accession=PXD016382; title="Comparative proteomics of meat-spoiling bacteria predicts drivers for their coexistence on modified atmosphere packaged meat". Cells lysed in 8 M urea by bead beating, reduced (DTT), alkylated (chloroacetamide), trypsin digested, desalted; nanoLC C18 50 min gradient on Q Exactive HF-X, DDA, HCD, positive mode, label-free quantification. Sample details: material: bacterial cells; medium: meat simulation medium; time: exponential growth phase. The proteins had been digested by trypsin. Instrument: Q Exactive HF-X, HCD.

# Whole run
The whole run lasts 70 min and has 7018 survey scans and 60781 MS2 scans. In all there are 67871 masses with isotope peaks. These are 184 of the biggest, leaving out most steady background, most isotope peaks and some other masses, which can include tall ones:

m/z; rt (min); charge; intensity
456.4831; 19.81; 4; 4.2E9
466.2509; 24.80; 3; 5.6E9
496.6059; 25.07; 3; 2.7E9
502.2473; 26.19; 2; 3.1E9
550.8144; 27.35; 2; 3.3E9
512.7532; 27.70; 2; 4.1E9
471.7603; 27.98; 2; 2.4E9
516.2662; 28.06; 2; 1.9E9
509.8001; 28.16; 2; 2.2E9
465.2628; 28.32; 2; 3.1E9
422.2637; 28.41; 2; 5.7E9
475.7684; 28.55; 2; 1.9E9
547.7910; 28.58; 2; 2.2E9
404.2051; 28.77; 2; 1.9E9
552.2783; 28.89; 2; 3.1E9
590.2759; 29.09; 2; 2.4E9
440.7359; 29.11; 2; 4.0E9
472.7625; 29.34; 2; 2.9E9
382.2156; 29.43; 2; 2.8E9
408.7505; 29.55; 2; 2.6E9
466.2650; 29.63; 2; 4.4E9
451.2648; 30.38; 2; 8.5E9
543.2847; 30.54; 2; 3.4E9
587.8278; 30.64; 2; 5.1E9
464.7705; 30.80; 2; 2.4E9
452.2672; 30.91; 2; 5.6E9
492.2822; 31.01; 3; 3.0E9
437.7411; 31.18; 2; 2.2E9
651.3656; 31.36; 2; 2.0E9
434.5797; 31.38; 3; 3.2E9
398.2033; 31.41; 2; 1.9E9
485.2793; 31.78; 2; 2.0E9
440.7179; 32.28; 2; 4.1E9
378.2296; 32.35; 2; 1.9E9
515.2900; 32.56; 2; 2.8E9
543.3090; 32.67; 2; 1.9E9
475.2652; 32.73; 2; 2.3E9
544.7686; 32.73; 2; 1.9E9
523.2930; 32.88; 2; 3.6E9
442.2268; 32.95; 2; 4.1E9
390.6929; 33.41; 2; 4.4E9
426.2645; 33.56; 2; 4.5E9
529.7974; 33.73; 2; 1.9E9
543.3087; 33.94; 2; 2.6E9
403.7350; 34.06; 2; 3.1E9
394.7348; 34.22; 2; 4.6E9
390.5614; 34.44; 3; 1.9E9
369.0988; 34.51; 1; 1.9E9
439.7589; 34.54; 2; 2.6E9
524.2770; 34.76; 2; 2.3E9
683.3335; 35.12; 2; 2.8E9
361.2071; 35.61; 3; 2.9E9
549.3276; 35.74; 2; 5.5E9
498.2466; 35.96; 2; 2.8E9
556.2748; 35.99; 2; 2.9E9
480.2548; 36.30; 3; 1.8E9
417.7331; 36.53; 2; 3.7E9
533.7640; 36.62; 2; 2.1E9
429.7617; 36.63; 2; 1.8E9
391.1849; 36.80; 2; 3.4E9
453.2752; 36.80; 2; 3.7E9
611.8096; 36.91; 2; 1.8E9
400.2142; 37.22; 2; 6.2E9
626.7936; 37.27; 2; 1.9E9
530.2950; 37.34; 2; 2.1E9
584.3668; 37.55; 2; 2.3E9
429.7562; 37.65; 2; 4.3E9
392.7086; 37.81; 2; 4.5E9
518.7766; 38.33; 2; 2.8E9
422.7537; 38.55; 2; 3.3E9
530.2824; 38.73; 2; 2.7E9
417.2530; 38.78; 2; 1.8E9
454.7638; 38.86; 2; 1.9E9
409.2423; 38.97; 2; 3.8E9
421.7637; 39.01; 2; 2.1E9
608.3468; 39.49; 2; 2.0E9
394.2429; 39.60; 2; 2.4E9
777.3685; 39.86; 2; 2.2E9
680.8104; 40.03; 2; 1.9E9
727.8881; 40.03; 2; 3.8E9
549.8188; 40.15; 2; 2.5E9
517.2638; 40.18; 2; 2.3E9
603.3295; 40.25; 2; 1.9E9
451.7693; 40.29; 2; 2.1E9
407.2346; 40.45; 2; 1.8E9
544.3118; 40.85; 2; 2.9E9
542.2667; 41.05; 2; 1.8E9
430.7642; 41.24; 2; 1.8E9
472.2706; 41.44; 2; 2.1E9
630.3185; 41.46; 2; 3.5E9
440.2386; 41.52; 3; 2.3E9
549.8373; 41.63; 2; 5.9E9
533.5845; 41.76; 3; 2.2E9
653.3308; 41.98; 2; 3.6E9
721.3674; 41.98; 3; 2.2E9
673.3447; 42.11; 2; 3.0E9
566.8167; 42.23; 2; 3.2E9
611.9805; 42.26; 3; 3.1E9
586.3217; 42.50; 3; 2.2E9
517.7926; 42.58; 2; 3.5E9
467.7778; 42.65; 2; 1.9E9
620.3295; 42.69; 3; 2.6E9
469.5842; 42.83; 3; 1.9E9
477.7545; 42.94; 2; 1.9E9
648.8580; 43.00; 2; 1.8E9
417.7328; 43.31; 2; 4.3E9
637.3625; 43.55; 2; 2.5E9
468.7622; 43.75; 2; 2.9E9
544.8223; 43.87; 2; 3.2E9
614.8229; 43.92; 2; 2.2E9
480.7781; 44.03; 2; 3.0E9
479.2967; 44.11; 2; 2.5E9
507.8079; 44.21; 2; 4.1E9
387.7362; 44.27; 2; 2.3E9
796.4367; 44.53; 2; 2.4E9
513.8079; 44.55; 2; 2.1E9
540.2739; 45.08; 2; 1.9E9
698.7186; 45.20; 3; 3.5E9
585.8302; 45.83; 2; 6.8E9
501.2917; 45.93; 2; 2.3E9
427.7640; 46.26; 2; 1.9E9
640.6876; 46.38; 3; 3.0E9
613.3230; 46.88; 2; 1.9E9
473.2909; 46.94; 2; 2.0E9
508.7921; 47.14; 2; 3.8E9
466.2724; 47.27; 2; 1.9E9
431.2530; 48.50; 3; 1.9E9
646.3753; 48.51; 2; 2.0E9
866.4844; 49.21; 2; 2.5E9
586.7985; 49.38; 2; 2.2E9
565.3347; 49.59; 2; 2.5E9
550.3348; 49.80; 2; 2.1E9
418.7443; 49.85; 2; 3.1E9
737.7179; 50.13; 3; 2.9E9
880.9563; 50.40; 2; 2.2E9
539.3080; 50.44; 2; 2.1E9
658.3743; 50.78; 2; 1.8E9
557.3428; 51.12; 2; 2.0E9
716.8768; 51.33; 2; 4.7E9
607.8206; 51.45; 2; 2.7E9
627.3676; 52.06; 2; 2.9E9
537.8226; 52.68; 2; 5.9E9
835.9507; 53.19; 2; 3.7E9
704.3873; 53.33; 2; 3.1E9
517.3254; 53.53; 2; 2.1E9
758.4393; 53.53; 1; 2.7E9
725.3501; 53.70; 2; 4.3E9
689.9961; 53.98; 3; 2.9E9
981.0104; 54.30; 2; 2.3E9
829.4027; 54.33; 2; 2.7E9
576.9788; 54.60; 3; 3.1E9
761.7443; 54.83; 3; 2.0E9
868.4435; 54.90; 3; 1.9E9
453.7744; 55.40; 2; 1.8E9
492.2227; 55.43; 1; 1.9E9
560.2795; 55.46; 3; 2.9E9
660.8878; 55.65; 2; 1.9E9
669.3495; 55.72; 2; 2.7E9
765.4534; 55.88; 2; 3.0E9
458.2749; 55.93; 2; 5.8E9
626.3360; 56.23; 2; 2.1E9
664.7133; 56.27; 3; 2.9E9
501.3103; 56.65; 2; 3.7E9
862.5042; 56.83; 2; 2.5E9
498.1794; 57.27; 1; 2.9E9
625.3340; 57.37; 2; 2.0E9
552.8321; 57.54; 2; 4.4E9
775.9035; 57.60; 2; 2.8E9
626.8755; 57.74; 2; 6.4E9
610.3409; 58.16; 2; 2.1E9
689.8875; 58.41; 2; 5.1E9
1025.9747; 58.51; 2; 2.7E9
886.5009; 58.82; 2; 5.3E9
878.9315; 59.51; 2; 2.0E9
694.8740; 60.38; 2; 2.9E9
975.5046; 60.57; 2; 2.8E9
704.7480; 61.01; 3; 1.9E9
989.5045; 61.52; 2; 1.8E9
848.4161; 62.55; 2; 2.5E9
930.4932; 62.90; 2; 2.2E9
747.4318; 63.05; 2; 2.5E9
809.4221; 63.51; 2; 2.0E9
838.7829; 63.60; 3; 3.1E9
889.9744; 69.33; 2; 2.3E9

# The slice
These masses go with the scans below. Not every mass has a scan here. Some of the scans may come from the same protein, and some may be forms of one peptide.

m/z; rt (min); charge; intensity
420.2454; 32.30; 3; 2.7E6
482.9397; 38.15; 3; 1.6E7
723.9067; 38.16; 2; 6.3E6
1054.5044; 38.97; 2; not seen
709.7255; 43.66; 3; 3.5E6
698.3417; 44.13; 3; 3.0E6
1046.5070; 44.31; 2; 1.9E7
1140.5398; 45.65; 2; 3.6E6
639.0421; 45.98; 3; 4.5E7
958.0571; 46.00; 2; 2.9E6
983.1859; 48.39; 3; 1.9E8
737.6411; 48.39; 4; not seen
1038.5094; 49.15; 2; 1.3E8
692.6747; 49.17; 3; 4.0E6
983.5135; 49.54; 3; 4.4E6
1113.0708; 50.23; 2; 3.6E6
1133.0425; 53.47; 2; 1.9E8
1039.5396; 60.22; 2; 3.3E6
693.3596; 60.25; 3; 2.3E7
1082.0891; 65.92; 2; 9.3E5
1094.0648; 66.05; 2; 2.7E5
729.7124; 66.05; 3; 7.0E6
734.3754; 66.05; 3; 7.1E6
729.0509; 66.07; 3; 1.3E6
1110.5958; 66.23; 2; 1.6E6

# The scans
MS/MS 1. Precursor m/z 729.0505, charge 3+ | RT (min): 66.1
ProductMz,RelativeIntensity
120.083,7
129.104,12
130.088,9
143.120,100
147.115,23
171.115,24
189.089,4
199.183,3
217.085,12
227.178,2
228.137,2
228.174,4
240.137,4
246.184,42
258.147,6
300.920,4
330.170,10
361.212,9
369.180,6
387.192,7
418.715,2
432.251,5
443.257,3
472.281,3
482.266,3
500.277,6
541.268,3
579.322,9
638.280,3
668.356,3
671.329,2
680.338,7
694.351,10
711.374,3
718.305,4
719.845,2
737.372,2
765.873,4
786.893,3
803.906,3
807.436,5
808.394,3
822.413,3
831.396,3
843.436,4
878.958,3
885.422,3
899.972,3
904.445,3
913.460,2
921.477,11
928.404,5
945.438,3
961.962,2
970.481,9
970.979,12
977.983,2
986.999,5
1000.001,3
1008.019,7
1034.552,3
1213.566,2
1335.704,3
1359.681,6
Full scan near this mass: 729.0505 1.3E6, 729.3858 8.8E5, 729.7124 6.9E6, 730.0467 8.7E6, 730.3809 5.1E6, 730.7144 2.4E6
Marked peaks: none made
Top hit: no confident match

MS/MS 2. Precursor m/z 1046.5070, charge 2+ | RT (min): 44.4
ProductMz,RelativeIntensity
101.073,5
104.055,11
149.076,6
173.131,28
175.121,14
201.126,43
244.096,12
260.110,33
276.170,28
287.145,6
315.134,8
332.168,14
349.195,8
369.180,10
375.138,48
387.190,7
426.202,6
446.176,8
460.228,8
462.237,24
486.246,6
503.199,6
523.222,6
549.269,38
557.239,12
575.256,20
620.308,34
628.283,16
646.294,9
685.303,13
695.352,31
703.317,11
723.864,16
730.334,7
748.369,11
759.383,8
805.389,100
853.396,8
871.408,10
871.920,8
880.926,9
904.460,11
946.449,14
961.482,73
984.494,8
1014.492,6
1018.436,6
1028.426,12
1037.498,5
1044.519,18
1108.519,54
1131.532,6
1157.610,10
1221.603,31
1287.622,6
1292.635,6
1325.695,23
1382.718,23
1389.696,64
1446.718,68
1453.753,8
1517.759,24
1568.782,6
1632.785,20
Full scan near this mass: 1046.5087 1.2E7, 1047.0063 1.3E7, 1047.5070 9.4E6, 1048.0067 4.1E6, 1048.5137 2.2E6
Marked peaks: immonium Q (101.07), immonium M (104.06), a2 (173.13), y1 (175.12), b2 (201.13), QD internal (244.10), MQ internal (260.11), y2 (276.17), QDA internal (315.13), b3 (332.17), MQD internal (375.14), MQDA internal (446.18), b4 (460.23), y4 (462.24), PALM[+15.9949]G internal (486.25), y5 (549.27), b5 (575.26), y6 (620.31), b6-18 (628.28), b6 (646.29), b7-18 (685.30), y14(2+) (695.35), b7 (703.32), y15(2+) (723.86), y7 (748.37), y16(2+) (759.38), y8 (805.39), b9-18 (853.40), b9 (871.41), y18-18(2+) (871.92), y18(2+) (880.93), y9 (904.46), y19(2+) (946.45), y10 (961.48), b10 (984.49), precursor-18(2+) (1037.50), y11-64 (1044.52), y11 (1108.52), b11 (1131.53), y12-64 (1157.61), y12 (1221.60), b13 (1287.62), y13 (1292.64), y14-64 (1325.70), y15-64 (1382.72), y14 (1389.70), y15 (1446.72), y16-64 (1453.75), y16 (1517.76), y17-64 (1568.78), y17 (1632.79)
Top hit: TVMQDAGPALM[+15.9949]GVGQASGETR
Estimated confidence: 0.99
Source protein: Cell division protein FtsZ (ftsZ, A0AB35FYJ2)

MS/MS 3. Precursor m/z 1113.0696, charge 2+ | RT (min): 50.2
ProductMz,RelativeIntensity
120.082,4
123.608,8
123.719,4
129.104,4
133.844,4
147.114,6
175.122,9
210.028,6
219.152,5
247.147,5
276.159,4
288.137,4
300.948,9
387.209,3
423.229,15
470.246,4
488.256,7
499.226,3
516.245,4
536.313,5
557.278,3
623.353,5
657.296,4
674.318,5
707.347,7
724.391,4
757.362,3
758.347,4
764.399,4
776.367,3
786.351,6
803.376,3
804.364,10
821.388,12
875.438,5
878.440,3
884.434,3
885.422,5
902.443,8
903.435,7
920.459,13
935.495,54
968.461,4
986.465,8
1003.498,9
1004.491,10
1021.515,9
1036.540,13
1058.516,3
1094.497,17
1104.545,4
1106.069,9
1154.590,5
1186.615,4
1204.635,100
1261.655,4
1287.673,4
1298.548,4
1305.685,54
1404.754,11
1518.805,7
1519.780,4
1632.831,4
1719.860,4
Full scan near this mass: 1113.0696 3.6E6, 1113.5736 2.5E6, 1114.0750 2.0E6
Marked peaks: immonium F (120.08), y1-18 (129.10), y1 (147.11), a2 (219.15), b2 (247.15), y2 (276.16), b4-18 (387.21), y3 (423.23), b5-18 (488.26), y4 (536.31), y5 (623.35), b7 (707.35), y6 (724.39), b8-18 (803.38), b8-17 (804.36), b8 (821.39), b9-18 (902.44), b9-17 (903.44), b9 (920.46), y8 (935.50), b10-18 (1003.50), b10-17 (1004.49), b10 (1021.52), y9 (1036.54), precursor-17(2+) (1104.55), y11-18 (1186.62), y11 (1204.64), y12-18 (1287.67), y12 (1305.69), y13 (1404.75), y14 (1518.81), y15 (1632.83), y16 (1719.86)
Top hit: VFGTTSNNVTPATPNTSIFEK
Estimated confidence: 0.99
Source protein: Cell division protein FtsZ (ftsZ, A0AB35FYJ2)

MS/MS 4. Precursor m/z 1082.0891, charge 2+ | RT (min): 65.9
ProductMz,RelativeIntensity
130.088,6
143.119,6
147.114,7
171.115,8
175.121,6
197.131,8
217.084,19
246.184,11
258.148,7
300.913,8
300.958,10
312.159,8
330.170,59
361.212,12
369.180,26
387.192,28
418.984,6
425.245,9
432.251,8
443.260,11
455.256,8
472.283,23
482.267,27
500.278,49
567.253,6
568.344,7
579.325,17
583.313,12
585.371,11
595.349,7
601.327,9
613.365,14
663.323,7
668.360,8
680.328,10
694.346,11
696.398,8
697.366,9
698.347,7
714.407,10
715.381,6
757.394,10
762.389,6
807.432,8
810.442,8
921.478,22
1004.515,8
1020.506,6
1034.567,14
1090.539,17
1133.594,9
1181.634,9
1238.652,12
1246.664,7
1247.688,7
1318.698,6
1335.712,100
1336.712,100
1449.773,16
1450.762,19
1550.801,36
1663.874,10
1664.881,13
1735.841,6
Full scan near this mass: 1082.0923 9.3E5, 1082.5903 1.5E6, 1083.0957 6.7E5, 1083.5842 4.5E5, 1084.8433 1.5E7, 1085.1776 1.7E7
Marked peaks: y1-17 (130.09), a2 (143.12), y1 (147.11), b2 (171.12), SE internal (217.08), y2 (246.18), b3 (258.15), ISE-18 internal (312.16), ISE internal (330.17), y3 (361.21), b4-18 (369.18), b4 (387.19), y4 (432.25), a5 (472.28), b5-18 (482.27), b5 (500.28), y5 (579.33), a6 (585.37), b6-18 (595.35), b6 (613.37), y12(2+) (668.36), y6 (694.35), b7-18 (696.40), b7 (714.41), y7 (807.43), b8-18 (810.44), y8 (921.48), y9 (1034.57), y10 (1181.63), y11 (1238.65), y12-17 (1318.70), y12 (1335.71), y12 iso1 (1336.71), y14 (1550.80), y15 (1663.87), y15 iso1 (1664.88)
Top hit: GISELITNPGFINLDFADVK
Estimated confidence: 0.99
Source protein: Cell division protein FtsZ (ftsZ, A0AB35FYJ2)

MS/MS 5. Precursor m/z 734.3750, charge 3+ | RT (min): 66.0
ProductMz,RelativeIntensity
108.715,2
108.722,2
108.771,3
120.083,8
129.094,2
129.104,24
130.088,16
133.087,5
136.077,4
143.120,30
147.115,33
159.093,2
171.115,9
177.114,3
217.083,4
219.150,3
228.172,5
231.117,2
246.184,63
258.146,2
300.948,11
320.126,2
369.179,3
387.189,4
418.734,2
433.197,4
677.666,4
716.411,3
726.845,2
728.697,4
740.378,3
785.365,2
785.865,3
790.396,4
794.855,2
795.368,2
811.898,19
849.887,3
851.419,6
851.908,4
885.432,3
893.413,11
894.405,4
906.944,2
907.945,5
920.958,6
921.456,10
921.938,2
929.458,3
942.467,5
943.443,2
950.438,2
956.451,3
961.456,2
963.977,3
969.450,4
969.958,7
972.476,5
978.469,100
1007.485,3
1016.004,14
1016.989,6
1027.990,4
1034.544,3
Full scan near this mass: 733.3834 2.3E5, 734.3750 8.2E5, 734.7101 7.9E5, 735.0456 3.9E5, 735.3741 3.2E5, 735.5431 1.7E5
Marked peaks: none made
Top hit: unknown

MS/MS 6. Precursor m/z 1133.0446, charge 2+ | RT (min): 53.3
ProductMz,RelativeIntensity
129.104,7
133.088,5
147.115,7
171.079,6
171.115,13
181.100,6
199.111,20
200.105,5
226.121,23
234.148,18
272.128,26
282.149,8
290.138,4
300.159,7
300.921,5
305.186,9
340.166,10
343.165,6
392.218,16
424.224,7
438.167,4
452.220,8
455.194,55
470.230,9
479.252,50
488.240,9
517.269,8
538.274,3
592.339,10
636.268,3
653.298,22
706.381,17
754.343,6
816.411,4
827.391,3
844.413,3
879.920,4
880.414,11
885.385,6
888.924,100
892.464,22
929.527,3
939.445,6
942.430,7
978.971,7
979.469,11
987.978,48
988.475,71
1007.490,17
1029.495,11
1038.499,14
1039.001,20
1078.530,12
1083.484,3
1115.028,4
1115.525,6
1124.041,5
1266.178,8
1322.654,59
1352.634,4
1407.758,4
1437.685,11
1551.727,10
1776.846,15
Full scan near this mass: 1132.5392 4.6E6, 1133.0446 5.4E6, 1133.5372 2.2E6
Marked peaks: y1-18 (129.10), y1 (147.12), b2-18 (171.08), TP-28 internal (171.12), TP-18 internal (181.10), TP internal (199.11), PQ internal (226.12), y2 (234.15), b3-18 (272.13), TTP-18 internal (282.15), b3 (290.14), TTP internal (300.16), y3 (305.19), PQN internal (340.17), y4 (392.22), PTPQ internal (424.22), PQND internal (455.19), b5-18 (470.23), y5 (479.25), b5 (488.24), y6 (592.34), PTPQND internal (653.30), y7 (706.38), y16-18(2+) (879.92), y16-17(2+) (880.41), y16(2+) (888.92), y8 (892.46), y17(2+) (939.45), b9 (942.43), y18-18(2+) (978.97), y18-17(2+) (979.47), y18(2+) (987.98), y18(2+) iso1 (988.48), y9 (1007.49), y19-18(2+) (1029.50), y19(2+) (1038.50), y19(2+) iso1 (1039.00), y10 (1078.53), y12 (1322.65), y13 (1437.69), y14 (1551.73), y16 (1776.85)
Top hit: STTPTPQNDPFADWNISSASK as its M+1 isotope
Estimated confidence: 0.99
Source protein: Cell division protein FtsZ (ftsZ, A0AB35FYJ2)

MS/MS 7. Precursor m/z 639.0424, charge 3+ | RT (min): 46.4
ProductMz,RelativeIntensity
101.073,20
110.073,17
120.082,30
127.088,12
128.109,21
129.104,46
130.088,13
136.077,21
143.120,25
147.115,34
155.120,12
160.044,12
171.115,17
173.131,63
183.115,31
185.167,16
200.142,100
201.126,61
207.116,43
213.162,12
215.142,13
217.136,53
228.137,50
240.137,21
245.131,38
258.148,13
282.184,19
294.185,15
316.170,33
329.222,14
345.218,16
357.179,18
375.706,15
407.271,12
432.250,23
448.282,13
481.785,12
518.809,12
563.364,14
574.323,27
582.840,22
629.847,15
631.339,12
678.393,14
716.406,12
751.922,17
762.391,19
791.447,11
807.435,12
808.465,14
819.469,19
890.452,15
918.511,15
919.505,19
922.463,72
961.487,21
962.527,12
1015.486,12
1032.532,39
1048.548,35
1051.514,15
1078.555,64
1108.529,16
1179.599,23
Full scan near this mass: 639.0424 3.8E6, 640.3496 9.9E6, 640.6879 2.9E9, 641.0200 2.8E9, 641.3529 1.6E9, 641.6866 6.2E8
Marked peaks: immonium Q (101.07), y1-18 (129.10), y1-17 (130.09), y1 (147.12), a2 (173.13), b2-18 (183.12), b2 (201.13), b3-18 (282.18), y3-17 (329.22), y14(2+) (716.41), y15(2+) (751.92), y16(2+) (808.47), y8 (819.47)
Top hit: VTVIATGLQNVTVDSAAKK
Estimated confidence: 0.90
Source protein: Cell division protein FtsZ (ftsZ, A0AB35FYJ2)
Probable co-eluting peptide: AVADEDFEAALK (2+, m/z 639.82): b2 (171.12), b4 (357.18), y6 (678.39), y8 (922.46), y10 (1108.53)

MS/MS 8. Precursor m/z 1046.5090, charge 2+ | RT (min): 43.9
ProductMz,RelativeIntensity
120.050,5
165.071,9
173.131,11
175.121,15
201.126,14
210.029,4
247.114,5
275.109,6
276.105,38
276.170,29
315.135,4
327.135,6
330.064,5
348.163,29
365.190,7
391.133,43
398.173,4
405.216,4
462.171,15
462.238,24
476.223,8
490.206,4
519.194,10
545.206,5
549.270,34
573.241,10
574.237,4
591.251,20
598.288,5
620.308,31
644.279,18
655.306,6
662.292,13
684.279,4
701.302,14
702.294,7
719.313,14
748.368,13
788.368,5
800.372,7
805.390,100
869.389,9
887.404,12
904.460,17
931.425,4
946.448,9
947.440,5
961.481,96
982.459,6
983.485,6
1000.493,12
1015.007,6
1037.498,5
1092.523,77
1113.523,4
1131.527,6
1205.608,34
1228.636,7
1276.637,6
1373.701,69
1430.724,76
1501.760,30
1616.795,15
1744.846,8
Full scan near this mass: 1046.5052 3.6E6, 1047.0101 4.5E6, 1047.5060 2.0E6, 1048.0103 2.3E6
The same precursor as scan 2 and at about the same time. A modification may sit on another residue here, which would move the fragments between the two sites. The peaks in common include scan 2's y4, y5, y6, y7, y8, y9, y10 and y19(2+).
Marked peaks: a2 (173.13), y1 (175.12), b2 (201.13), VM[+15.9949] internal (247.11), M[+15.9949]Q internal (276.11), y2 (276.17), QDA internal (315.14), b3 (348.16), M[+15.9949]QD internal (391.13), y3 (405.22), M[+15.9949]QDA internal (462.17), y4 (462.24), b4 (476.22), VM[+15.9949]QD internal (490.21), y5 (549.27), b5-18 (573.24), b5 (591.25), b6-64 (598.29), y6 (620.31), b6-18 (644.28), b6 (662.29), b7-18 (701.30), b7 (719.31), y7 (748.37), y8-17 (788.37), y8 (805.39), b9-18 (869.39), b9 (887.40), y9 (904.46), y19(2+) (946.45), y10 (961.48), b10 (1000.49), precursor-18(2+) (1037.50), y11 (1092.52), b11-18 (1113.52), b11 (1131.53), y12 (1205.61), y13 (1276.64), y14 (1373.70), y15 (1430.72), y16 (1501.76), y17 (1616.80), y18 (1744.85)
Top hit: TVM[+15.9949]QDAGPALMGVGQASGETR
Estimated confidence: 0.99
Source protein: Cell division protein FtsZ (ftsZ, A0AB35FYJ2)

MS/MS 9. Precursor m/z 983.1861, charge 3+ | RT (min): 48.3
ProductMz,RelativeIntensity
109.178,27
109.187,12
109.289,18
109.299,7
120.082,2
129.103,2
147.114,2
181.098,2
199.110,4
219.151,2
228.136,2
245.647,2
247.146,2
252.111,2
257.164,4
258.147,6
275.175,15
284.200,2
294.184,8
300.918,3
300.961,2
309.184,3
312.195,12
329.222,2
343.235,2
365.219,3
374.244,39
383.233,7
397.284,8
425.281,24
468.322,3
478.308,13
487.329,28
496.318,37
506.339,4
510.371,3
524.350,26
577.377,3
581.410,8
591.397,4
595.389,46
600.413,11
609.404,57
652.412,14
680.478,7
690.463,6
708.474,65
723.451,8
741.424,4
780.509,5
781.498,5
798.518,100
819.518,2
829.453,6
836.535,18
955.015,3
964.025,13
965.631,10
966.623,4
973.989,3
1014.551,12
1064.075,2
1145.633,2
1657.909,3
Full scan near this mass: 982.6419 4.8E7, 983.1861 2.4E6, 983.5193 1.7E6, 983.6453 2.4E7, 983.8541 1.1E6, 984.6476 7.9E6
Compared with scan 3, the neutral mass is about 722.41 Da heavier. Recurring here: that scan's b2 and y1. Shifted by that mass: that scan's y3 to 1145.63 (y10 here), y8 to 1657.91 (y15 here).
Marked peaks: immonium F (120.08), y1-18 (129.10), y1 (147.11), a2 (219.15), b2 (247.15), y3 (343.24), y7 (741.42), y15(2+) (829.45), y18-18(2+) (955.02), y18(2+) (964.03), y19(2+) (1014.55), y20(2+) (1064.08), y10 (1145.63), y15 (1657.91)
Top hit: VFGTTSNNVTPATPNTSIFEKPATEPVK
Estimated confidence: 0.90
Source protein: Cell division protein FtsZ (ftsZ, A0AB35FYJ2)

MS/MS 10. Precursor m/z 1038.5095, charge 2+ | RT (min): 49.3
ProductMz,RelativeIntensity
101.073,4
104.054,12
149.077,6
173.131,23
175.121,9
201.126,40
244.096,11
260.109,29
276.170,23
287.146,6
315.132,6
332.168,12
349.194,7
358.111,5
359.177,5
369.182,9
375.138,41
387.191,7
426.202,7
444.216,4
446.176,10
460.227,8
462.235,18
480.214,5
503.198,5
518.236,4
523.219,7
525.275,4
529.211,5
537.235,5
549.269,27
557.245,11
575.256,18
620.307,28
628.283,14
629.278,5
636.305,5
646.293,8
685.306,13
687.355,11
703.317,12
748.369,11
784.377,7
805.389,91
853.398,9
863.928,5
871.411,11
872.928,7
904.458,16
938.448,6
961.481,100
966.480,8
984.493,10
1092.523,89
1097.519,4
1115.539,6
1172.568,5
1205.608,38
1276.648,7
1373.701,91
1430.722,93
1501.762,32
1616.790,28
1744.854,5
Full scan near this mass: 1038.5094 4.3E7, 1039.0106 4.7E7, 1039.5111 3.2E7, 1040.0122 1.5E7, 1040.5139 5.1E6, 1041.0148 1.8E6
Against scan 2, the neutral mass is about 16.00 Da lighter. Shared peaks include that scan's y2, y4, y5, y6, y7, y8, y9 and y10. Shifted by that mass: scan 2's b11 to 1115.54, y11 to 1092.52, y12 to 1205.61, y13 to 1276.65, y14 to 1373.70.
Marked peaks: immonium Q (101.07), immonium M (104.05), a2 (173.13), y1 (175.12), b2 (201.13), QD internal (244.10), MQ internal (260.11), y2 (276.17), QDA internal (315.13), b3 (332.17), VMQ internal (359.18), MQD internal (375.14), MQDA internal (446.18), b4 (460.23), y4 (462.24), y5 (549.27), b5-18 (557.25), b5 (575.26), y6 (620.31), b6-18 (628.28), b6 (646.29), b7-18 (685.31), y14(2+) (687.36), b7 (703.32), y7 (748.37), y8 (805.39), b9-18 (853.40), y18-18(2+) (863.93), b9 (871.41), y18(2+) (872.93), y9 (904.46), y19(2+) (938.45), y10 (961.48), b10-18 (966.48), b10 (984.49), y11 (1092.52), b11-18 (1097.52), b11 (1115.54), b12 (1172.57), y12 (1205.61), y13 (1276.65), y14 (1373.70), y15 (1430.72), y16 (1501.76), y17 (1616.79), y18 (1744.85)
Top hit: TVMQDAGPALMGVGQASGETR
Estimated confidence: 0.99
Source protein: Cell division protein FtsZ (ftsZ, A0AB35FYJ2)

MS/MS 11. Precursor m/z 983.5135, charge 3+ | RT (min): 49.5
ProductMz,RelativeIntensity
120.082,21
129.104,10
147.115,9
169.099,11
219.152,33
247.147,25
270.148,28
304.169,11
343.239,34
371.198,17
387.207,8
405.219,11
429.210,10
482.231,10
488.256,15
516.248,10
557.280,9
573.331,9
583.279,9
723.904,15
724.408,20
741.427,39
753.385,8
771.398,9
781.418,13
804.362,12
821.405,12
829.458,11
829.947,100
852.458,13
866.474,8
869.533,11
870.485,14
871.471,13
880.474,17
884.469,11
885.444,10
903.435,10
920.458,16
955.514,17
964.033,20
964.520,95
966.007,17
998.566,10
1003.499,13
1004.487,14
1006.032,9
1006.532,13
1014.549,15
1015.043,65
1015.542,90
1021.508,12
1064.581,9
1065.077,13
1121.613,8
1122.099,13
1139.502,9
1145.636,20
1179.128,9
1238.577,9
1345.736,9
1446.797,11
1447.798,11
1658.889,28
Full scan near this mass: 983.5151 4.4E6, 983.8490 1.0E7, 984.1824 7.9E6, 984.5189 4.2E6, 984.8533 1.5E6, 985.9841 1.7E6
Compared with scan 9, this peptide measures about 0.98 Da heavier. The peaks in common include that scan's b2, y1, y3, y7 and y10. Moved by the same mass, divided by the ion's charge: that scan's y15 to 1658.89, y15(2+) to 829.95, y18(2+) to 964.52, y19(2+) to 1015.04, y20(2+) to 1064.58.
Marked peaks: immonium F (120.08), y1-18 (129.10), y1 (147.12), PA internal (169.10), a2 (219.15), b2 (247.15), TPA internal (270.15), b3 (304.17), y3 (343.24), TPAT internal (371.20), b4-18 (387.21), b4 (405.22), PATPN[+0.9840] internal (482.23), b5-18 (488.26), y5 (573.33), PATPN[+0.9840]T internal (583.28), y13(2+) (723.90), y13(2+) iso1 (724.41), y7 (741.43), y14(2+) (781.42), b8-17 (804.36), y15(2+) (829.95), y16-18(2+) (871.47), y16(2+) (880.47), b9-17 (903.44), b9 (920.46), y18-18(2+) (955.51), y18(2+) (964.52), y9 (998.57), b10-18 (1003.50), b10-17 (1004.49), y19-18(2+) (1006.03), y19-17(2+) (1006.53), y19(2+) (1015.04), y19(2+) iso1 (1015.54), b10 (1021.51), y20(2+) (1064.58), y20(2+) iso1 (1065.08), y21(2+) (1121.61), y10 (1145.64), y13 (1446.80), y13 iso1 (1447.80), y15 (1658.89)
Top hit: VFGTTSNNVTPATPN[+0.9840]TSIFEKPATEPVK
Estimated confidence: 0.98
Source protein: Cell division protein FtsZ (ftsZ, A0AB35FYJ2)

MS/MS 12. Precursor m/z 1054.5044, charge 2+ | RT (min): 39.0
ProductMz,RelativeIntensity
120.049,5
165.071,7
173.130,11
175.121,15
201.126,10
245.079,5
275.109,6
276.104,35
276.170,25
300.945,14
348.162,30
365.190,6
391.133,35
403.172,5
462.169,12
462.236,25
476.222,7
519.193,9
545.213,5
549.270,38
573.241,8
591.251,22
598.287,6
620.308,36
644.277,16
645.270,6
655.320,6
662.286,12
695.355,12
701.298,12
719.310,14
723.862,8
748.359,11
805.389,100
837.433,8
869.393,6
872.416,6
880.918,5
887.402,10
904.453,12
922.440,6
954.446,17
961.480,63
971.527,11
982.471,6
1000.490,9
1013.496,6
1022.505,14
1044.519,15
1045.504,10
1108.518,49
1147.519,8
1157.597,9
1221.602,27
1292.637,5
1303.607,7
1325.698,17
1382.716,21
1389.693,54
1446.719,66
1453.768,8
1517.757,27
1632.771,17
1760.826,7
Against scan 8, the neutral mass is about 15.99 Da heavier. Recurring here: that scan's y2, y4, y5, y6, y7, y8, y9 and y10. Moved by the same mass: that scan's b11 to 1147.52, y11 to 1108.52, y12 to 1221.60, y13 to 1292.64, y14 to 1389.69.
Marked peaks: a2 (173.13), y1 (175.12), b2 (201.13), M[+15.9949]Q internal (276.10), y2 (276.17), b3 (348.16), M[+15.9949]QD internal (391.13), M[+15.9949]QDA internal (462.17), y4 (462.24), b4 (476.22), y5 (549.27), b5-18 (573.24), b5 (591.25), b6-64 (598.29), y6 (620.31), b6-18 (644.28), b6 (662.29), y14(2+) (695.36), b7-18 (701.30), b7 (719.31), y15(2+) (723.86), y7 (748.36), y8 (805.39), b9-18 (869.39), y18-17(2+) (872.42), y18(2+) (880.92), b9 (887.40), y9 (904.45), y19-64(2+) (922.44), y19(2+) (954.45), y10 (961.48), b10-18 (982.47), b10 (1000.49), precursor-64(2+) (1022.51), y11-64 (1044.52), precursor-18(2+) (1045.50), y11 (1108.52), b11 (1147.52), y12-64 (1157.60), y12 (1221.60), y13 (1292.64), b13 (1303.61), y14-64 (1325.70), y15-64 (1382.72), y14 (1389.69), y15 (1446.72), y16 (1517.76), y17 (1632.77), y18 (1760.83)
Top hit: TVM[+15.9949]QDAGPALM[+15.9949]GVGQASGETR
Estimated confidence: 0.99
Source protein: Cell division protein FtsZ (ftsZ, A0AB35FYJ2)

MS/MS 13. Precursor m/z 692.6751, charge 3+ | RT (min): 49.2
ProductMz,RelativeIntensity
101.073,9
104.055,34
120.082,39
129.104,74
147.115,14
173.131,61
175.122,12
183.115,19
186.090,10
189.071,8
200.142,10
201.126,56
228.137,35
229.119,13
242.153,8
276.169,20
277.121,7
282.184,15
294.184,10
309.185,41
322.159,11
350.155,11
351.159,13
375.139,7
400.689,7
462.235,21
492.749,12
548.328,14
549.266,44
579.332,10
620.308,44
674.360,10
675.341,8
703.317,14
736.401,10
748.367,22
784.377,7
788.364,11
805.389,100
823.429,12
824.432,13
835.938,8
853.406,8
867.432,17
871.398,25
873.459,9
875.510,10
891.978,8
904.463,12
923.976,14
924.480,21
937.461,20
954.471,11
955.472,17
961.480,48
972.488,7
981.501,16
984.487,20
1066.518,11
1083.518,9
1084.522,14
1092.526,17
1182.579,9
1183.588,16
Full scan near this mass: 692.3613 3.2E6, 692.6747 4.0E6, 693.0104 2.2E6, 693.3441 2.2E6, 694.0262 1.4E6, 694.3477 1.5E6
Same neutral mass as scan 10, in a different charge state and at about the same time. Shared peaks include that scan's y4, y5, y6, y7, y8, y9, y10 and y11.
Marked peaks: immonium Q (101.07), immonium M (104.06), a2 (173.13), y1 (175.12), b2-18 (183.12), GQ internal (186.09), MG internal (189.07), b2 (201.13), y2 (276.17), PAL internal (282.18), MQD internal (375.14), y4 (462.24), y5 (549.27), y6 (620.31), b7 (703.32), y7 (748.37), y8-17 (788.36), y8 (805.39), b9-18 (853.41), b9 (871.40), y9 (904.46), y10 (961.48), b10 (984.49), y11 (1092.53)
Top hit: TVMQDAGPALMGVGQASGETR
Estimated confidence: 0.99
Source protein: Cell division protein FtsZ (ftsZ, A0AB35FYJ2)

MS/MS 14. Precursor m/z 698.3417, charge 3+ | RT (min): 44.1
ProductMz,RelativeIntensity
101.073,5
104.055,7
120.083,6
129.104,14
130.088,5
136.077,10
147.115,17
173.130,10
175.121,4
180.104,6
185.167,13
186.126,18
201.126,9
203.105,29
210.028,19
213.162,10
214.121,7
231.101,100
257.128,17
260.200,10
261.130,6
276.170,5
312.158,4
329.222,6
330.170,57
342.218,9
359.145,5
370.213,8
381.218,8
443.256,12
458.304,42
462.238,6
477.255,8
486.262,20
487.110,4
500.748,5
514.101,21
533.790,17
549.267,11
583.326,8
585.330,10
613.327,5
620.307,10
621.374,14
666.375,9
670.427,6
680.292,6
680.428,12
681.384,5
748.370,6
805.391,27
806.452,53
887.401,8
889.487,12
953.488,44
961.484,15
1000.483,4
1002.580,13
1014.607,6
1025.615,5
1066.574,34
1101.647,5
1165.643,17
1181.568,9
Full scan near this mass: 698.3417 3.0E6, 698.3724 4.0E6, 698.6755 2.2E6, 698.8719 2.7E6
Marked peaks: immonium Q (101.07), immonium M (104.06), a2 (173.13), y1 (175.12), b2 (201.13), y2 (276.17), y4 (462.24), y5 (549.27), y6 (620.31), y7 (748.37), y8 (805.39), b9 (887.40), y10 (961.48), b10 (1000.48)
Top hit: TVM[+15.9949]QDAGPALMGVGQASGETR as its M+1 isotope
Estimated confidence: 0.95
Source protein: Cell division protein FtsZ (ftsZ, A0AB35FYJ2)

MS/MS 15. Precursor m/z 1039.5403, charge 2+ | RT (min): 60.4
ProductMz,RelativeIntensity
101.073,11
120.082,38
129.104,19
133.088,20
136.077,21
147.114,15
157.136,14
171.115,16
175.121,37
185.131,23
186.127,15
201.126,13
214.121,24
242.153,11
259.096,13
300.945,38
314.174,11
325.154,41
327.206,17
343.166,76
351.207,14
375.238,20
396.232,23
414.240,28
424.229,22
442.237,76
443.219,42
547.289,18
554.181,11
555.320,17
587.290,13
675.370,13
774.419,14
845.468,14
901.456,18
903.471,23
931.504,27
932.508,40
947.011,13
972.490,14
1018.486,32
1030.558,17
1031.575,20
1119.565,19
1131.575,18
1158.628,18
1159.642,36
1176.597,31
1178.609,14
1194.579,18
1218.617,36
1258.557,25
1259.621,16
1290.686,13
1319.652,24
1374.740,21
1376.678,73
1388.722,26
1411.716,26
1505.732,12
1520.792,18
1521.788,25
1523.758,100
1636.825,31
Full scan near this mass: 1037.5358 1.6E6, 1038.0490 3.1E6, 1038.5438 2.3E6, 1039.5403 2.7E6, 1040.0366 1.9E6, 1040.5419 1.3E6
Marked peaks: immonium F (120.08), LG internal (171.12), y1 (175.12), VN-28 internal (186.13), a2 (201.13), VN internal (214.12), b3-18 (325.15), NVI internal (327.21), b3 (343.17), y3 (375.24), a4 (414.24), b4-18 (424.23), b4 (442.24), y5 (547.29), b5 (555.32), y7 (774.42), y8 (903.47), y9 (1018.49), y10 (1131.58), y11 (1218.62), y12 (1319.65), y13 (1376.68), y14-18 (1505.73), y14 (1523.76), y15 (1636.83)
Top hit: EVNVIFGTSIDENLGDSIR
Estimated confidence: 0.99
Source protein: Cell division protein FtsZ (ftsZ, A0AB35FYJ2)
Probable co-eluting peptide: AIEEIFDVQVSGLNTANVR (2+, m/z 1038.05): b2 (185.13), b3 (314.17), b4 (443.22), y9 (931.50), y11 (1158.63)

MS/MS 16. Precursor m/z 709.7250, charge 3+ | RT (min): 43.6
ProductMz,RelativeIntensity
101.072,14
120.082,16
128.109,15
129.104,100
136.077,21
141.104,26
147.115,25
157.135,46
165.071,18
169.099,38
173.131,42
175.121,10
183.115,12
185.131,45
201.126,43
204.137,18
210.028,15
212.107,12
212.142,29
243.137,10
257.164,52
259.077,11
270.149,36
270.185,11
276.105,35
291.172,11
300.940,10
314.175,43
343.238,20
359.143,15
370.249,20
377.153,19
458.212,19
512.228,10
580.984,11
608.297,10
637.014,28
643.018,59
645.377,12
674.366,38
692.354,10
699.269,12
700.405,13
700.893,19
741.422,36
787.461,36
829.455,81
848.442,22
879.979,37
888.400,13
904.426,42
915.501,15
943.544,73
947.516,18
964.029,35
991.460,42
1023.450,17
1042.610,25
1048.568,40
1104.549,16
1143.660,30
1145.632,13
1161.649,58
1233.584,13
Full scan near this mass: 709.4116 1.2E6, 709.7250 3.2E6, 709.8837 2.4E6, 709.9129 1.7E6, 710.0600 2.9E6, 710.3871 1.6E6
Against scan 9, this peptide measures about 820.38 Da lighter. Shared peaks include scan 9's y1, y3, y7, y10, y15(2+) and y18(2+).
Marked peaks: immonium F (120.08), y1-18 (129.10), y1 (147.12), a2 (173.13), b2-18 (183.12), b2 (201.13), TPA internal (270.15), a3 (270.19), y6-17(2+) (314.18), y3 (343.24), y18(3+) (643.02), y7 (741.42), y15(2+) (829.46), y16(2+) (879.98), y17(2+) (915.50), y18(2+) (964.03), y10 (1145.63)
Top hit: VTPATPNTSIFEKPATEPVK
Estimated confidence: 0.90
Source protein: Cell division protein FtsZ (ftsZ, A0AB35FYJ2)

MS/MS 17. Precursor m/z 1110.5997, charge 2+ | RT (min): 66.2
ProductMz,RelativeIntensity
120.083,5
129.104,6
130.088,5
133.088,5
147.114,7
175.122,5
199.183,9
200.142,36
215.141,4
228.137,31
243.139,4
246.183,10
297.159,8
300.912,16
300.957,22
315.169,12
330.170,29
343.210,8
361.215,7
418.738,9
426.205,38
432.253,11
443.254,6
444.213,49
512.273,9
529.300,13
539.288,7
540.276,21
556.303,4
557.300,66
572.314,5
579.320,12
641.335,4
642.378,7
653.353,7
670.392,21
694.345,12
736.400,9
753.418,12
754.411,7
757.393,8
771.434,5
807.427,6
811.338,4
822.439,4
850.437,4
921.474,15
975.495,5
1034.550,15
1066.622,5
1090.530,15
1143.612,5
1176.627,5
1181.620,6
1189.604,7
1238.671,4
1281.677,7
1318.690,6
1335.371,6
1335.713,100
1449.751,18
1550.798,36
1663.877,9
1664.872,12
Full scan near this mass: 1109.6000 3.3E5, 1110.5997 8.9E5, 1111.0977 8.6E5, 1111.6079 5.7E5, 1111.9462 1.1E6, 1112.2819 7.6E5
Against scan 4, the neutral mass is about 57.02 Da heavier. Recurring here: scan 4's y7, y8, y9, y10, y11, y12, y14 and y15. Moved by the same mass: that scan's b2 to 228.14, b3 to 315.17, b4 to 444.21, b5 to 557.30, b6 to 670.39.
Marked peaks: immonium F (120.08), y1-18 (129.10), y1-17 (130.09), y1 (147.11), a2 (200.14), IT internal (215.14), b2 (228.14), y2 (246.18), b3-18 (297.16), b3 (315.17), ISE internal (330.17), y3 (361.22), b4-18 (426.21), y4 (432.25), ISEL internal (443.25), b4 (444.21), a5 (529.30), b5-18 (539.29), b5 (557.30), y5 (579.32), b6 (670.39), y6 (694.35), b7-18 (753.42), b7 (771.43), y7 (807.43), y8 (921.47), y9 (1034.55), y10 (1181.62), y11 (1238.67), b12-18 (1281.68), y12-17 (1318.69), y12 (1335.71), y13 (1449.75), y14 (1550.80), y15 (1663.88), y15 iso1 (1664.87)
Top hit: [+57.0215]-GISELITNPGFINLDFADVK
Estimated confidence: 0.65
Source protein: Cell division protein FtsZ (ftsZ, A0AB35FYJ2), if the peptide is right

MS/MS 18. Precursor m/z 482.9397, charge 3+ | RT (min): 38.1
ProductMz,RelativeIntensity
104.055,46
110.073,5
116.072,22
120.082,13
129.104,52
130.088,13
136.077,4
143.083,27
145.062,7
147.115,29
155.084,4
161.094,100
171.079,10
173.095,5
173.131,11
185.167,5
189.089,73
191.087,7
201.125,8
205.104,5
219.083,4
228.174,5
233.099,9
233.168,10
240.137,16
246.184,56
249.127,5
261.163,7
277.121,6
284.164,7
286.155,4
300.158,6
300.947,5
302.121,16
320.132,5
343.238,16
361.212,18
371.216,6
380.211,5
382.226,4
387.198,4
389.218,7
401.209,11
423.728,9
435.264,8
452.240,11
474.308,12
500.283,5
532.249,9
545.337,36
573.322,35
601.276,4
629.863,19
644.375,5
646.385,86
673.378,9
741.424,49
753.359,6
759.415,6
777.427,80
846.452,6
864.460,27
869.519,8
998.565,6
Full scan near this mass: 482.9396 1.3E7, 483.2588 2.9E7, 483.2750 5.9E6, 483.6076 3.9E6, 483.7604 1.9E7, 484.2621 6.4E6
Relative to scan 16, the neutral mass is about 680.36 Da lighter. Shared peaks include scan 16's y1, y3 and y7.
Marked peaks: immonium F (120.08), y1-18 (129.10), y1-17 (130.09), y1 (147.12), AT-18 internal (155.08), a2 (161.09), b2-18 (171.08), AT internal (173.10), SI-28 internal (173.13), b2 (189.09), SI internal (201.13), y2-18 (228.17), IF-28 internal (233.17), y2 (246.18), FE-28 internal (249.13), IF internal (261.16), FE internal (277.12), b3-18 (284.16), y3 (343.24), y7(2+) (371.22), y8(2+) (435.26), y11(2+) (629.86), y6 (644.38), y12(2+) (673.38), y7 (741.42), y8 (869.52), y9 (998.57)
Top hit: TSIFEKPATEPVK
Estimated confidence: 0.99
Source protein: Cell division protein FtsZ (ftsZ, A0AB35FYJ2)

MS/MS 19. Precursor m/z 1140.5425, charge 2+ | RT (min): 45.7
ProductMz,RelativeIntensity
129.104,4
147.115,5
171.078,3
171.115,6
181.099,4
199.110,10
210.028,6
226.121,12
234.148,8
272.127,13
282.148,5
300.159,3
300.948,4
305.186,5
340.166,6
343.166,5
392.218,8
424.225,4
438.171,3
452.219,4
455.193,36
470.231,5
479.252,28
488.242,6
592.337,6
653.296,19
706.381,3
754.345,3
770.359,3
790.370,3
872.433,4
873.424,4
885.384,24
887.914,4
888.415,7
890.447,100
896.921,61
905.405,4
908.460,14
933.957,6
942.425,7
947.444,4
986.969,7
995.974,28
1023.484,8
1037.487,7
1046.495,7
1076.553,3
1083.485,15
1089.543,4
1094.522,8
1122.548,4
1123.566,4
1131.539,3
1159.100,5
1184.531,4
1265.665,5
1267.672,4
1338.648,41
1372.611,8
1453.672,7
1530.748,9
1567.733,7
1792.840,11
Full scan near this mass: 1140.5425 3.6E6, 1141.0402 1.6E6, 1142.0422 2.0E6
Marked peaks: y1-18 (129.10), y1 (147.12), b2-18 (171.08), TP-28 internal (171.12), TP-18 internal (181.10), TP internal (199.11), PQ internal (226.12), y2 (234.15), b3-18 (272.13), TTP-18 internal (282.15), TTP internal (300.16), y3 (305.19), PQN internal (340.17), y4 (392.22), PTPQ internal (424.23), PQND internal (455.19), b5-18 (470.23), y5 (479.25), b5 (488.24), y6 (592.34), PTPQND internal (653.30), y7 (706.38), y16-18(2+) (887.91), y16-17(2+) (888.42), y8-18 (890.45), y16(2+) (896.92), y8 (908.46), b9 (942.43), y17(2+) (947.44), y18-18(2+) (986.97), y18(2+) (995.97), y9 (1023.48), y19-18(2+) (1037.49), y19(2+) (1046.50), y10 (1094.52), precursor-18(2+) (1131.54), y12 (1338.65), b13 (1372.61), y13 (1453.67), y14 (1567.73), y16 (1792.84)
Top hit: STTPTPQNDPFADW[+15.9949]NISSASK
Estimated confidence: 0.90
Source protein: Cell division protein FtsZ (ftsZ, A0AB35FYJ2)

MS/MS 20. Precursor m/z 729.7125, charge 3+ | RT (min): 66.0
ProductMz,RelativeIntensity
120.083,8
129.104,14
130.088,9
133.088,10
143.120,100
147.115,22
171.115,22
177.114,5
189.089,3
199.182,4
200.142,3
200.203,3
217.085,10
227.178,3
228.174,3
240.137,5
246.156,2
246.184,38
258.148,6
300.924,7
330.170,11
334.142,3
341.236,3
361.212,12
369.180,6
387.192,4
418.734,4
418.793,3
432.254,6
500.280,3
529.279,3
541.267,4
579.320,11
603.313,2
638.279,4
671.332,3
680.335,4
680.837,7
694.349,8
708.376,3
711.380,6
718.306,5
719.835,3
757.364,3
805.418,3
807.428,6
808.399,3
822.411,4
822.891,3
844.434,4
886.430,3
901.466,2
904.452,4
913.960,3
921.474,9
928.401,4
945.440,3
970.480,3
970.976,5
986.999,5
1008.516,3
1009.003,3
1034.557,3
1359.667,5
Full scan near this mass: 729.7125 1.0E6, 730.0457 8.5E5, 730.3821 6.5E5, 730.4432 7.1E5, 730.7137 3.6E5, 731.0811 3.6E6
Marked peaks: none made
Top hit: no reliable match

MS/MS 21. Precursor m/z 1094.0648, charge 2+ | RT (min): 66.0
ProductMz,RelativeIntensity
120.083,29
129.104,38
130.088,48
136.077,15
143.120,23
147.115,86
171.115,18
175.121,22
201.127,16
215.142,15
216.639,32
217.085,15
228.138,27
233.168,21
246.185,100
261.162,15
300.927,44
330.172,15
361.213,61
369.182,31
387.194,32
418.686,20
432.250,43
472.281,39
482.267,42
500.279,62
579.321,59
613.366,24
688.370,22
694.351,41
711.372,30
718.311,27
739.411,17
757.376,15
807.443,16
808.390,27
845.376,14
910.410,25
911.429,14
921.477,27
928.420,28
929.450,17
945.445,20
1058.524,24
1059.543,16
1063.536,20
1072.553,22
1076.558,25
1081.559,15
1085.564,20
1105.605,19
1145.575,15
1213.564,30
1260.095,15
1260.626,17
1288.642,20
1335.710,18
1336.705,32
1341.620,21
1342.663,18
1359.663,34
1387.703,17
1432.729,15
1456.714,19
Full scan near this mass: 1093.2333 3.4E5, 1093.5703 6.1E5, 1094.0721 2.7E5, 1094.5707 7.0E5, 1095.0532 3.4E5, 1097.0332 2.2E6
Relative to scan 4, this peptide measures about 23.95 Da heavier. Shared peaks include that scan's b4, b5, b6, y1, y2, y3, y4 and y5. Moved by the same mass: that scan's y6 to 718.31, y8 to 945.45, y9 to 1058.52, y12 to 1359.66.
Marked peaks: immonium F (120.08), y1-18 (129.10), y1-17 (130.09), a2 (143.12), y1 (147.12), b2 (171.12), IS internal (201.13), IT internal (215.14), SE internal (217.09), IN internal (228.14), FI-28 internal (233.17), y2 (246.19), FI internal (261.16), ISE internal (330.17), y3 (361.21), b4-18 (369.18), b4 (387.19), y4 (432.25), a5 (472.28), b5-18 (482.27), b5 (500.28), y5 (579.32), b6 (613.37), y6 (718.31), y8-17 (928.42), y8 (945.45), y9 (1058.52), y12 (1359.66)
Top hit: GISELITNPGFINLDFADVK, carrying an aluminium ion in place of three protons (+23.958 Da) at an undetermined site
Estimated confidence: 0.90
Source protein: Cell division protein FtsZ (ftsZ, A0AB35FYJ2)

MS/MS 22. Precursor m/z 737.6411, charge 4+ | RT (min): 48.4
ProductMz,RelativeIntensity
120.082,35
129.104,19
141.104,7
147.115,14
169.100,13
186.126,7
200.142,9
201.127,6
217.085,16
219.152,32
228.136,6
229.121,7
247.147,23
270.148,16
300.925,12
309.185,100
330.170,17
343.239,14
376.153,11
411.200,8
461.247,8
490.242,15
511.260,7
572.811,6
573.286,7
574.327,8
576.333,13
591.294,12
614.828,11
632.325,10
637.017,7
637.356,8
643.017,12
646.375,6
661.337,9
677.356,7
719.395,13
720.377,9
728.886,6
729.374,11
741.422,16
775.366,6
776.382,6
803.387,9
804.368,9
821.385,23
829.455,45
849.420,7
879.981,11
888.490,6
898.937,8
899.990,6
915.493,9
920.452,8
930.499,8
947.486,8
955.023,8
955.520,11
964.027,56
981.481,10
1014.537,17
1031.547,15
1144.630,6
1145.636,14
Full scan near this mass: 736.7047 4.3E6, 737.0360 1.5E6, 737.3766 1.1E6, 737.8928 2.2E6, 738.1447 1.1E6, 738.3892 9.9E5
Same neutral mass as scan 9, at another charge and at about the same time. Recurring here: that scan's b2, y1, y3, y7, y10, y15(2+), y18(2+) and y19(2+).
Marked peaks: immonium F (120.08), y1-18 (129.10), y1 (147.12), a2 (219.15), b2 (247.15), TPA internal (270.15), y3 (343.24), y18(3+) (643.02), y7 (741.42), b8-18 (803.39), b8-17 (804.37), b8 (821.39), y15(2+) (829.46), y16(2+) (879.98), y17(2+) (915.49), b9 (920.45), y18-18(2+) (955.02), y18-17(2+) (955.52), y18(2+) (964.03), y19(2+) (1014.54), y10 (1145.64)
Top hit: VFGTTSNNVTPATPNTSIFEKPATEPVK
Estimated confidence: 0.90
Source protein: Cell division protein FtsZ (ftsZ, A0AB35FYJ2)

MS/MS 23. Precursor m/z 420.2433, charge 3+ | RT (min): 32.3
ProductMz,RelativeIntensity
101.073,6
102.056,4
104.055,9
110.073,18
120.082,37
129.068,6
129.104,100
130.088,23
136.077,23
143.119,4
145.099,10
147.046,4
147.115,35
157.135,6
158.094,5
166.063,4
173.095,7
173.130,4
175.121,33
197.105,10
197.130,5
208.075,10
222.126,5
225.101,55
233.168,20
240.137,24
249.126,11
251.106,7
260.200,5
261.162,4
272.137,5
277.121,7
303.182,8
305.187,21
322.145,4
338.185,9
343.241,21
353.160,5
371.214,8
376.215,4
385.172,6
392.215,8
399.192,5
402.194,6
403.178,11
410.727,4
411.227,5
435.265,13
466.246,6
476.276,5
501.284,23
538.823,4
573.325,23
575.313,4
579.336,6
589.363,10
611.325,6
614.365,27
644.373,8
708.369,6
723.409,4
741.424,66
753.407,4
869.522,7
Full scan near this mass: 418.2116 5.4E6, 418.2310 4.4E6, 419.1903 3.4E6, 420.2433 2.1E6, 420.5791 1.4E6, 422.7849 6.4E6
Relative to scan 18, the neutral mass is about 188.09 Da lighter. The peaks in common include that scan's y1, y3, y6, y7, y7(2+), y8 and y8(2+).
Marked peaks: immonium E (102.06), immonium F (120.08), y1-18 (129.10), y1-17 (130.09), y1 (147.12), a2 (233.17), b2 (261.16), y3 (343.24), y7(2+) (371.21), PATE internal (399.19), y8(2+) (435.27), b4-17 (501.28), y5 (573.33), y6 (644.37), y7-18 (723.41), y7 (741.42), y8 (869.52)
Top hit: IFEKPATEPVK
Estimated confidence: 0.99
Source protein: Cell division protein FtsZ (ftsZ, A0AB35FYJ2)

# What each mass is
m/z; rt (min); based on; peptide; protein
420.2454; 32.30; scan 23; IFEKPATEPVK; ftsZ
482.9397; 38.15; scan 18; TSIFEKPATEPVK; ftsZ
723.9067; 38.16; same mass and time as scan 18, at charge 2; TSIFEKPATEPVK; ftsZ
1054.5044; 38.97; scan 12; TVM[+15.9949]QDAGPALM[+15.9949]GVGQASGETR; ftsZ
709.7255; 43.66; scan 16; VTPATPNTSIFEKPATEPVK; ftsZ
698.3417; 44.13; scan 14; TVM[+15.9949]QDAGPALMGVGQASGETR as its M+1 isotope; ftsZ
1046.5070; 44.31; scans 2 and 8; TVM[+15.9949]QDAGPALMGVGQASGETR; ftsZ
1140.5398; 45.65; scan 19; STTPTPQNDPFADW[+15.9949]NISSASK; ftsZ
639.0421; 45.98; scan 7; VTVIATGLQNVTVDSAAKK; ftsZ
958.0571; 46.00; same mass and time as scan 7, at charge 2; VTVIATGLQNVTVDSAAKK; ftsZ
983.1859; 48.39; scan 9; VFGTTSNNVTPATPNTSIFEKPATEPVK; ftsZ
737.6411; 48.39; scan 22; VFGTTSNNVTPATPNTSIFEKPATEPVK; ftsZ
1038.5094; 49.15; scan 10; TVMQDAGPALMGVGQASGETR; ftsZ
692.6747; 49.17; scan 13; TVMQDAGPALMGVGQASGETR; ftsZ
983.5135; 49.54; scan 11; VFGTTSNNVTPATPN[+0.9840]TSIFEKPATEPVK; ftsZ
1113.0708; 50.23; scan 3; VFGTTSNNVTPATPNTSIFEK; ftsZ
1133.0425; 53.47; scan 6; STTPTPQNDPFADWNISSASK as its M+1 isotope; ftsZ
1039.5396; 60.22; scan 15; EVNVIFGTSIDENLGDSIR; ftsZ
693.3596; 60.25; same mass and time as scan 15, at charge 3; EVNVIFGTSIDENLGDSIR; ftsZ
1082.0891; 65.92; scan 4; GISELITNPGFINLDFADVK; ftsZ
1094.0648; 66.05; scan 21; GISELITNPGFINLDFADVK, carrying an aluminium ion in place of three protons (+23.958 Da) at an undetermined site; ftsZ
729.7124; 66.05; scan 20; unknown; -
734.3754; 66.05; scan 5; unknown; -
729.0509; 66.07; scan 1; unknown; -
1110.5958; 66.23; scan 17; [+57.0215]-GISELITNPGFINLDFADVK (uncertain); ftsZ, if the peptide is right

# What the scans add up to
- Scans 2, 3, 4, 6, 7, 8, 9, 10, 11, 12, 13, 14, 15, 16, 18, 19, 21, 22 and 23: 10 peptides of Cell division protein FtsZ (ftsZ, A0AB35FYJ2). These scans cover residues 197-237, 290-327 and 338-386 of its 434 residues. Scan 17 may belong here too.